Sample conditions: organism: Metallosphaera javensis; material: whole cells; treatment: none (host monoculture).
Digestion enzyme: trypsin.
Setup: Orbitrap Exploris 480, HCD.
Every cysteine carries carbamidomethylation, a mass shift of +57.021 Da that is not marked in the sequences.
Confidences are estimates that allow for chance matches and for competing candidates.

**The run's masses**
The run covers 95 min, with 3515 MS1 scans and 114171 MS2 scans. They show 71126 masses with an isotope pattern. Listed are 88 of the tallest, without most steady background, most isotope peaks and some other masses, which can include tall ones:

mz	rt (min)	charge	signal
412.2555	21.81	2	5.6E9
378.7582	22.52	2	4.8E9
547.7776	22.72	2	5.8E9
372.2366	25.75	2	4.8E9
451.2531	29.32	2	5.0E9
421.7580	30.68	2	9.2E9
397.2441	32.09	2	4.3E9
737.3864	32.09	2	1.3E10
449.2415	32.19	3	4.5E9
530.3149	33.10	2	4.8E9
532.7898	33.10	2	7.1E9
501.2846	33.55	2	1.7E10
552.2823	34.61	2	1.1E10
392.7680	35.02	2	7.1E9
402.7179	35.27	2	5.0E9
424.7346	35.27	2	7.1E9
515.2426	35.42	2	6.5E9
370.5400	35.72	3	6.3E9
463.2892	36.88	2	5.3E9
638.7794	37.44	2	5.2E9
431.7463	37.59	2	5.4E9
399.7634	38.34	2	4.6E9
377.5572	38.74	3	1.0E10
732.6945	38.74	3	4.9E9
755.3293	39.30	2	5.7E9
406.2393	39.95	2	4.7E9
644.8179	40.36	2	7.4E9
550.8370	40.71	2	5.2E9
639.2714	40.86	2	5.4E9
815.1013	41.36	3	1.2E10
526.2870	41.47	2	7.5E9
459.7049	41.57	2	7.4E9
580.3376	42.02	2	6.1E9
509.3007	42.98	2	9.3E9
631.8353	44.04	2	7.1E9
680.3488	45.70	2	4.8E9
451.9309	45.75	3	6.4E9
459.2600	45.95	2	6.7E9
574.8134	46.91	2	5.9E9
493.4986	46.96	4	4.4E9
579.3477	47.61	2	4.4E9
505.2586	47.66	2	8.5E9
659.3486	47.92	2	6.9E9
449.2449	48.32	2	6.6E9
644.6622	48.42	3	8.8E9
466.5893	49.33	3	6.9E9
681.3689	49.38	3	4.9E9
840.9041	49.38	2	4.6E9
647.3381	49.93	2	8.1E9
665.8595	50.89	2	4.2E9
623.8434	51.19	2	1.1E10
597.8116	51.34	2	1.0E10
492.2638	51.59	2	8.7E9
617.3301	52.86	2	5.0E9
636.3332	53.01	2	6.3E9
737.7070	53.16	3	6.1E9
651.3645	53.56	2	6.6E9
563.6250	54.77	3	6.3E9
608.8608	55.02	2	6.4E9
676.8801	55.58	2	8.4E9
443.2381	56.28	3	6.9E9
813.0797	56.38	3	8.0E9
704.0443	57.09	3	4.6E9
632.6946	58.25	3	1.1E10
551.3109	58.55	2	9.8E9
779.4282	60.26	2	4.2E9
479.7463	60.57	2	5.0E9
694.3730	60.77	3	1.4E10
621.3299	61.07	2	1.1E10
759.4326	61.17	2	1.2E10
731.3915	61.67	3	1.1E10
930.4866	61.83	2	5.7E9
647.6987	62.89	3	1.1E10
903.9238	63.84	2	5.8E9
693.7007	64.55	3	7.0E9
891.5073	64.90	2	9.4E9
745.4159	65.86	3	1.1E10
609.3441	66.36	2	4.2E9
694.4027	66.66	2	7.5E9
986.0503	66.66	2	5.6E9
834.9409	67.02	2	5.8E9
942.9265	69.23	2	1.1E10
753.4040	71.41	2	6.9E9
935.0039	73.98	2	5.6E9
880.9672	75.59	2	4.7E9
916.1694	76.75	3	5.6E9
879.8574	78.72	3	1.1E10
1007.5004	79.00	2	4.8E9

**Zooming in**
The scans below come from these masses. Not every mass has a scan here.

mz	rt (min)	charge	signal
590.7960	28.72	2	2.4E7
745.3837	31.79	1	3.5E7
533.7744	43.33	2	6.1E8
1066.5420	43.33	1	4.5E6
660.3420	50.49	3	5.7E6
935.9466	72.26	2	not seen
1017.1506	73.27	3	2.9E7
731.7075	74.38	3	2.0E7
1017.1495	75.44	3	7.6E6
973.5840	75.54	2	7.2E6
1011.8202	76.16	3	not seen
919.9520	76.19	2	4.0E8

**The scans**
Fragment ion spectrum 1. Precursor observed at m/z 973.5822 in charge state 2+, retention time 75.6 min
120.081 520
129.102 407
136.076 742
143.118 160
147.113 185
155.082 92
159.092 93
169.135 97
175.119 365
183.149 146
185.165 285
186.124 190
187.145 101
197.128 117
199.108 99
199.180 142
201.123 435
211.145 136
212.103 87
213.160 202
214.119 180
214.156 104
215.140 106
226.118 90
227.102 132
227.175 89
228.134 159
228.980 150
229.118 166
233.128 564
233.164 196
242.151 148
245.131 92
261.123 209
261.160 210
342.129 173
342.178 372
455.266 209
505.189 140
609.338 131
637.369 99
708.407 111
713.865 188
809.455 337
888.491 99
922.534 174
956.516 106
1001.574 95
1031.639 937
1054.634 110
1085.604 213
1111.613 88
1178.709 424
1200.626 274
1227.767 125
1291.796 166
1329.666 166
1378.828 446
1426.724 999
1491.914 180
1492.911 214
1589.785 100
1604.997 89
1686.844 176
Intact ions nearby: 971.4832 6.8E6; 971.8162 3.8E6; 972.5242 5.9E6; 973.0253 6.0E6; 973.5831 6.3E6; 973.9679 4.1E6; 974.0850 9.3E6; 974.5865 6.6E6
What each peak is: 175.119: y1, 1031.639: y9, 1178.709: y10, 1291.796: y11, 1378.828: y12, 1491.914: y13, 1604.997: y14, 214.119: b2, 342.178: b3, 455.266: b4, 637.369: b6-H2O, 186.124: a2, 120.081: immonium F, 1492.911: y13 iso1
Interpretation: NVQLLSLFPPIH[+15.9949]LGILR (30%) or NVQLLSLFPP[+15.9949]IHLGILR (20%) or NVQLLSLFP[+15.9949]PIHLGILR (20%) or none of these (30%)

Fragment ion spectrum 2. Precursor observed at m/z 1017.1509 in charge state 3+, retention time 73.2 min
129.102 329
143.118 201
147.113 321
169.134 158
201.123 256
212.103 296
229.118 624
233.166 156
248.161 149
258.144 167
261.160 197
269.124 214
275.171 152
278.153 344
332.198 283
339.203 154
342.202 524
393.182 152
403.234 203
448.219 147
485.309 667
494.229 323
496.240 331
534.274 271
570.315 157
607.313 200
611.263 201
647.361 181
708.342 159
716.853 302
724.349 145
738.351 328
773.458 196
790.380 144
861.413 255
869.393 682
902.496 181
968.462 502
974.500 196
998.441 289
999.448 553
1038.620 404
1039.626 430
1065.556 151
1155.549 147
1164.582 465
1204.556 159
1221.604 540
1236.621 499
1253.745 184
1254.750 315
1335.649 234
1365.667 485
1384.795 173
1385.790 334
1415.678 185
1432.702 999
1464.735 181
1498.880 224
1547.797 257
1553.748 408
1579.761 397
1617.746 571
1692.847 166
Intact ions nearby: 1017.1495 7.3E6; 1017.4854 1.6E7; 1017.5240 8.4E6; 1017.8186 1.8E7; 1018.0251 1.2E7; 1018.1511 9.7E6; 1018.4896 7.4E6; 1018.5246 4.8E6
What each peak is: 147.113: y1, 278.153: y2, 393.182: y3, 494.229: y4, 607.313: y5, 738.351: y6, 869.393: y7, 968.462: y8, 534.274: y9++, 1164.582: y10, 1221.604: y11, 1335.649: y12, 1432.702: y13, 716.853: y13++, 1204.556: b11, 1617.746: b15, 129.102: y1-H2O, 1415.678: y13-NH3, 708.342: y13-NH3++, 1553.748: b15-CH4SO, 258.144: a3, 269.124: internal-PNG
Interpretation: GDLDNELAK[+14.0157]SM[+15.9949]LNADPNGPVVMMITDMK (35%) or GD[+14.0157]LDNELAKSM[+15.9949]LNADPNGPVVMMITDMK (20%) or GDLD[+14.0157]NELAKSM[+15.9949]LNADPNGPVVMMITDMK (20%) or GDLDNE[+14.0157]LAKSM[+15.9949]LNADPNGPVVMMITDMK (10%) or none of these (15%)

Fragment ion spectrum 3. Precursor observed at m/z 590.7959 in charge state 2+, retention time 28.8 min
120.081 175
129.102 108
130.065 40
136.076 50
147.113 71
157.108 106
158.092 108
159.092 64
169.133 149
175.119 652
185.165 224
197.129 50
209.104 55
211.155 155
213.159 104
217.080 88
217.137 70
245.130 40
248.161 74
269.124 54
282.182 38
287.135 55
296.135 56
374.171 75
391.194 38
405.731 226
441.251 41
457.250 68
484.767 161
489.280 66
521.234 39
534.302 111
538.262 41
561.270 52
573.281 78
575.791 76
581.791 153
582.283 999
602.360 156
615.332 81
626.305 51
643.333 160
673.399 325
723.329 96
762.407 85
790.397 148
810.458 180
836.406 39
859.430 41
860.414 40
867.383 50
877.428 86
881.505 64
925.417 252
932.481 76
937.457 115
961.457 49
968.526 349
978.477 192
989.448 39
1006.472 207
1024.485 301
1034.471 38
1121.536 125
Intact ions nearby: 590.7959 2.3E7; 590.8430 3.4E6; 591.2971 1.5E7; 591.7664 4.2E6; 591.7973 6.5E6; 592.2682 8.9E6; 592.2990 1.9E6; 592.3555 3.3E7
What each peak is: 175.119: y1, 391.194: y3, 538.262: y4, 925.417: y7, 1024.485: y8, 457.250: b4, 643.333: b5, 790.397: b6, 877.428: b7, 1006.472: b8, 157.108: y1-H2O, 158.092: y1-NH3, 287.135: y2-NH3, 521.234: y4-NH3, 626.305: b5-NH3, 989.448: b8-NH3, 615.332: a5, 762.407: a6, 978.477: a8, 581.791: prec-H2O++, 582.283: prec-NH3++, 217.080: internal-SE, 120.081: immonium F, 159.092: immonium W
Interpretation: RVSNWFSER (99%)
Probably mixed in: IVSAHALLNSR/2 at m/z 590.84, with 213.159: b2, 489.280: y4, 602.360: y5, 673.399: y6, 810.458: y7, 968.526: y9

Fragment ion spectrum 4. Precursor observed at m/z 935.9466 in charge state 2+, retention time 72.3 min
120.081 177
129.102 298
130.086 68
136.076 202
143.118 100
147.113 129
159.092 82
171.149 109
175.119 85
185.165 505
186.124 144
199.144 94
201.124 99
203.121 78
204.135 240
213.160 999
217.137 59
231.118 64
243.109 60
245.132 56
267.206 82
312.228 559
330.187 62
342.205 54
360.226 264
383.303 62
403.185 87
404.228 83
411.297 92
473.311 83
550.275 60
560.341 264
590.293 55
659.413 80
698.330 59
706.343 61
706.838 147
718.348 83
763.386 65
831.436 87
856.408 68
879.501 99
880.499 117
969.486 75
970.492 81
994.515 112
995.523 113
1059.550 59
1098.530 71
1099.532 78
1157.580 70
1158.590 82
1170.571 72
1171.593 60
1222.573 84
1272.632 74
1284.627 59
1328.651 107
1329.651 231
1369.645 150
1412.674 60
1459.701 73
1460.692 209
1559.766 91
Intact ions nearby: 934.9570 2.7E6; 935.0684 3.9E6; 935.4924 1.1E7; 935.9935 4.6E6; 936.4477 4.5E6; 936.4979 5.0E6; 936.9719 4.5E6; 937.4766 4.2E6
What each peak is: 175.119: y1, 404.228: y4, 590.293: y6, 718.348: y7, 831.436: y8, 1059.550: y10, 1222.573: y11, 1369.645: y12, 403.185: b4, 120.081: immonium F
Interpretation: SSIDVFM[+31.9898]EVIQADAGTR (40%) or none of these (60%)

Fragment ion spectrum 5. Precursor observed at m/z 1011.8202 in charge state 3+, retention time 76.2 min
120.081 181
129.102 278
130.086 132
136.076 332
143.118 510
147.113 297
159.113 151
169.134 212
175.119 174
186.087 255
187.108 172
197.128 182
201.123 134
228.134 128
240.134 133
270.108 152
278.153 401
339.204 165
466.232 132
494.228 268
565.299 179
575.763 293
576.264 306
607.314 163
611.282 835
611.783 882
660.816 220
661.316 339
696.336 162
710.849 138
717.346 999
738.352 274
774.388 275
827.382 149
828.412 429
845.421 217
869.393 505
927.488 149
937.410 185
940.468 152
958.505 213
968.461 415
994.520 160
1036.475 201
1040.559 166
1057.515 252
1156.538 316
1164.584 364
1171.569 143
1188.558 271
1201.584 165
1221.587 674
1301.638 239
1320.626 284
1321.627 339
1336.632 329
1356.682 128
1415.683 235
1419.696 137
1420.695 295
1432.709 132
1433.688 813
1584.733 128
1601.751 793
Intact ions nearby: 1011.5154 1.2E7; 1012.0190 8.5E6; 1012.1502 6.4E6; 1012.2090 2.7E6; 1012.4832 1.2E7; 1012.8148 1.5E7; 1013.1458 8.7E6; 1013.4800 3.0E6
What each peak is: 147.113: y1, 278.153: y2, 494.228: y4, 607.314: y5, 738.352: y6, 869.393: y7, 968.461: y8, 1164.584: y10, 1432.709: y13, 1057.515: b10, 1188.558: b11, 1301.638: b12, 1415.683: b13, 1601.751: b15, 129.102: y1-H2O, 130.086: y1-NH3, 1584.733: b15-NH3
Interpretation: GDLDNELAK[+14.0157]SMLNADPNGPVVMMITDMK (35%) or GD[+14.0157]LDNELAKSMLNADPNGPVVMMITDMK (20%) or GDLD[+14.0157]NELAKSMLNADPNGPVVMMITDMK (20%) or GDLDNE[+14.0157]LAKSMLNADPNGPVVMMITDMK (10%) or none of these (15%)

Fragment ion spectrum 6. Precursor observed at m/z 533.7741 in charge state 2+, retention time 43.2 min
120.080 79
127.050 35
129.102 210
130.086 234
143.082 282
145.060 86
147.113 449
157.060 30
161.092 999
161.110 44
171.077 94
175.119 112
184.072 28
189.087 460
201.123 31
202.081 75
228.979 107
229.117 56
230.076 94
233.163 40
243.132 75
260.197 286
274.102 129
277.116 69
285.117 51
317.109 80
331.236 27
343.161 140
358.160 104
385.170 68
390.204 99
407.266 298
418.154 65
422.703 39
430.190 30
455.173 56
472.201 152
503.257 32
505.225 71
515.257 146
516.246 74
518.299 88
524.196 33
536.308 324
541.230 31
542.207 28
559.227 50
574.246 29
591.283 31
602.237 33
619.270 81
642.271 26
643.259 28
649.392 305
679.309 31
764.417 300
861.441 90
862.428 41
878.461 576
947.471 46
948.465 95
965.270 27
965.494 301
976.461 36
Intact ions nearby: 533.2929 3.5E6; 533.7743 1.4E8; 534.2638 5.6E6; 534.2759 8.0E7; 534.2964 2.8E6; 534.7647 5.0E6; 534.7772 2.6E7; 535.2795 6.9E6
What each peak is: 147.113: y1, 260.197: y2, 407.266: y3, 536.308: y4, 649.392: y5, 764.417: y6, 878.461: y7, 965.494: y8, 189.087: b2, 418.154: b4, 129.102: y1-H2O, 130.086: y1-NH3, 518.299: y4-H2O, 861.441: y7-NH3, 948.465: y8-NH3, 171.077: b2-H2O, 285.117: b3-H2O, 642.271: b6-H2O, 643.259: b6-NH3, 161.092: a2, 184.072: internal-SN-H2O, 201.123: internal-DL-CO, 202.081: internal-SN, 229.117: internal-DL, 230.076: internal-ND, 243.132: internal-LE, 277.116: internal-EF, 317.109: internal-SND, 343.161: internal-NDL, 358.160: internal-DLE, 390.204: internal-LEF, 430.190: internal-SNDL, 472.201: internal-NDLE, 120.080: immonium F
Interpretation: TSNDLEFLK (99%)

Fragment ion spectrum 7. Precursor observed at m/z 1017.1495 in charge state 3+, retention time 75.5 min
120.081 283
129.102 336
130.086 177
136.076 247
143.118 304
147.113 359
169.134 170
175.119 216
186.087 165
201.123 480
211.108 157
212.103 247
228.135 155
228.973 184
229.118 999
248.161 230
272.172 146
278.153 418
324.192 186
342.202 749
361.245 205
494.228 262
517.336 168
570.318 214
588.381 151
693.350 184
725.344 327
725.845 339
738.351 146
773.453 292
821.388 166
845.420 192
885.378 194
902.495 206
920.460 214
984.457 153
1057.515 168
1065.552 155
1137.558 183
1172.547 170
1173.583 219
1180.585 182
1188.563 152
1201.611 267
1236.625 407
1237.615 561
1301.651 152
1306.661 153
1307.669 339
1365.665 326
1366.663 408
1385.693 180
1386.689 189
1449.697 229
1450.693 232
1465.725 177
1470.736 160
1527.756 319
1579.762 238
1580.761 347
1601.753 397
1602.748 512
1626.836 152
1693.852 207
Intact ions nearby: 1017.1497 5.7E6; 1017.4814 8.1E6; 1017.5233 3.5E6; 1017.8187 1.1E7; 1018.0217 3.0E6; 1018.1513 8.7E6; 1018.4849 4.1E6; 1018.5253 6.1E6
What each peak is: 147.113: y1, 278.153: y2, 494.228: y4, 738.351: y6, 885.378: y7, 984.457: y8, 1180.585: y10, 1237.615: y11, 1057.515: b10, 1188.563: b11, 1301.651: b12, 1601.753: b15, 129.102: y1-H2O, 130.086: y1-NH3, 821.388: y7-CH4SO, 920.460: y8-CH4SO, 1602.748: b15 iso1
Interpretation: GDLDNELAK[+14.0157]SMLNADPNGPVVM[+15.9949]MITDMK (15%) or GD[+14.0157]LDNELAKSMLNADPNGPVVM[+15.9949]MITDMK (10%) or GDLD[+14.0157]NELAKSMLNADPNGPVVM[+15.9949]MITDMK (10%) or none of these (65%)

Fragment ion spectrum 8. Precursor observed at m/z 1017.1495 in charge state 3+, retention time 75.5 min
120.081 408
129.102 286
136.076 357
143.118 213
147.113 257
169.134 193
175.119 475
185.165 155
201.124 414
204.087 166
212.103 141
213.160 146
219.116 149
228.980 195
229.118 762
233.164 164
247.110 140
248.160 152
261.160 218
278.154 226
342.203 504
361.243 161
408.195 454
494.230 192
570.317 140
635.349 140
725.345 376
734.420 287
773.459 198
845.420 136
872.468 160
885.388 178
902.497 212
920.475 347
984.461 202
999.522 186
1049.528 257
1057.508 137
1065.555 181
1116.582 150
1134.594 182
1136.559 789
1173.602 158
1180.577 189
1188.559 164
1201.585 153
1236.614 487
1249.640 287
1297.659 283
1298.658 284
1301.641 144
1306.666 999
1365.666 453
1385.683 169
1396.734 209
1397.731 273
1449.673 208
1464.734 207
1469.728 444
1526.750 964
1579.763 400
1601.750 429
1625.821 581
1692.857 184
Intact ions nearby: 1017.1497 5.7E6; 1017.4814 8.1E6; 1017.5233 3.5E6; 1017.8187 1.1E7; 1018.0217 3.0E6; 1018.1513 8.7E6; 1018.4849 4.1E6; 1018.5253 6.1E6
What each peak is: no ion series assigned
Interpretation: unknown

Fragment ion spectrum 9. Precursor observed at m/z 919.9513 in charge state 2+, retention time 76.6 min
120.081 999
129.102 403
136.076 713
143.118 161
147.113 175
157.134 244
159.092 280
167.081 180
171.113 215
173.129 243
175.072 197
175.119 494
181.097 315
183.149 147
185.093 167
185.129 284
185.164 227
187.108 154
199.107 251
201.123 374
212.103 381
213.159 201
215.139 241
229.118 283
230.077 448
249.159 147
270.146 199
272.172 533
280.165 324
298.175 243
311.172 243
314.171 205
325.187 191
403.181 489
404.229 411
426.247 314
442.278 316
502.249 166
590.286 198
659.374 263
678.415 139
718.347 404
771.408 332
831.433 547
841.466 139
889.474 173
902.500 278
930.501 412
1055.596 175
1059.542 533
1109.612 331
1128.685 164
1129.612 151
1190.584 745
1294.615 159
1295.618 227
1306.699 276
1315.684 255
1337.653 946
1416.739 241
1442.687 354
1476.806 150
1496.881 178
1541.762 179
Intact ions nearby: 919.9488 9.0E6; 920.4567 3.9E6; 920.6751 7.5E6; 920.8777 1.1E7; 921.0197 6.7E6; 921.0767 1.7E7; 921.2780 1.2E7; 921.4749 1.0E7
What each peak is: 175.119: y1, 404.229: y4, 590.286: y6, 718.347: y7, 831.433: y8, 930.501: y9, 1059.542: y10, 1190.584: y11, 1337.653: y12, 175.072: b2, 403.181: b4, 502.249: b5, 270.146: b3-H2O, 120.081: immonium F
Interpretation: SSIDVFMEVIQADAGTR (99%)

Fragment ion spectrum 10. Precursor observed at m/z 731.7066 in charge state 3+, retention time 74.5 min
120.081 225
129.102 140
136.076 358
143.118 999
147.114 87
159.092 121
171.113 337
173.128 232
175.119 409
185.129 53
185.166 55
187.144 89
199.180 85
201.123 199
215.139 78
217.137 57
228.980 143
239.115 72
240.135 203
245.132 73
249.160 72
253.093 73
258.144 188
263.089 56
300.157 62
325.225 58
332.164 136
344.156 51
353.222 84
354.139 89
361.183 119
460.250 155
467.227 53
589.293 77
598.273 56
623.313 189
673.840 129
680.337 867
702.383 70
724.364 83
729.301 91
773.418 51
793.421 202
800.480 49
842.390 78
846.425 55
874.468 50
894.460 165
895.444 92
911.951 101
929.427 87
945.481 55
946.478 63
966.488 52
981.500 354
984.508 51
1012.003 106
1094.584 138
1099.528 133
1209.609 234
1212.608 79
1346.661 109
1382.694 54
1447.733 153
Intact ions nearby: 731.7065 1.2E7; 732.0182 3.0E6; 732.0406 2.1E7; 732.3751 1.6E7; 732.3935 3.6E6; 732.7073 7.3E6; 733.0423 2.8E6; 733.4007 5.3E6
What each peak is: 175.119: y1, 361.183: y3, 460.250: y4, 623.313: y5, 680.337: y6, 793.421: y7, 894.460: y8, 981.500: y9, 1094.584: y10, 1209.609: y11, 1346.661: y12, 673.840: y12++, 1447.733: y13, 724.364: y13++, 846.425: y15++, 911.951: y16++, 1012.003: y18++, 171.113: b2, 258.144: b3, 984.508: b9, 1099.528: b10, 1212.608: b11, 344.156: y3-NH3, 240.135: b3-H2O, 353.222: b4-H2O, 966.488: b9-H2O, 1382.694: b13-H2O, 143.118: a2, 173.128: internal-IS-CO, 187.144: internal-IT-CO, 201.123: internal-IS, 215.139: internal-IT, 217.137: internal-IM-CO, 239.115: internal-TH, 245.132: internal-IM, 253.093: internal-HD, 263.089: internal-MM, 332.164: internal-SIM, 354.139: internal-THD, 467.227: internal-ITHD, 136.076: immonium Y
Interpretation: GISIMMITHDISTLGYVADR (99%)

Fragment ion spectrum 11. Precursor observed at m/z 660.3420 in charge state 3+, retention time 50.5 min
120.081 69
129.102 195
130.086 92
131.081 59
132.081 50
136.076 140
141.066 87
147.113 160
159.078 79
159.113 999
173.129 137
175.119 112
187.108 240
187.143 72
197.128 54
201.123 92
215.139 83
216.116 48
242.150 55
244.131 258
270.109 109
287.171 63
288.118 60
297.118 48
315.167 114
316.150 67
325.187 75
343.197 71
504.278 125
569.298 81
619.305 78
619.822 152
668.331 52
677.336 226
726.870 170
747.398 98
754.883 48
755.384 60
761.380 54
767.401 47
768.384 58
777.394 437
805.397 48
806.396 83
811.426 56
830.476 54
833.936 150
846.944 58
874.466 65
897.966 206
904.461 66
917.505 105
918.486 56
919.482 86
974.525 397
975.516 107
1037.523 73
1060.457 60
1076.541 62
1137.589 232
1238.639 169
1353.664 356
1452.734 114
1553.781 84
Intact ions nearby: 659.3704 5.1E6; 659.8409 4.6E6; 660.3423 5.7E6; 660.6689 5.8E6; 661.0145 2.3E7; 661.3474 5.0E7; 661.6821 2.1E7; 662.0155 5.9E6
What each peak is: no ion series assigned
Interpretation: unassigned

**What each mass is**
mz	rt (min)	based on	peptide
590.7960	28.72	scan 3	RVSNWFSER
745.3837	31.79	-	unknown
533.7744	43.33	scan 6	TSNDLEFLK
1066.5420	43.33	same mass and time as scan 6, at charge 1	TSNDLEFLK
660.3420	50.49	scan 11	unknown
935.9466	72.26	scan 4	SSIDVFM[+31.9898]EVIQADAGTR (only a guess)
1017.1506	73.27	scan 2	GDLDNELAK[+14.0157]SM[+15.9949]LNADPNGPVVMMITDMK (site uncertain)
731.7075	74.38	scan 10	GISIMMITHDISTLGYVADR
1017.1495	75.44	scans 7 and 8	GDLDNELAK[+14.0157]SMLNADPNGPVVM[+15.9949]MITDMK (only a guess)
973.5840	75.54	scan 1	NVQLLSLFPPIH[+15.9949]LGILR (only a guess)
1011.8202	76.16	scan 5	GDLDNELAK[+14.0157]SMLNADPNGPVVMMITDMK (site uncertain)
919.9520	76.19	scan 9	SSIDVFMEVIQADAGTR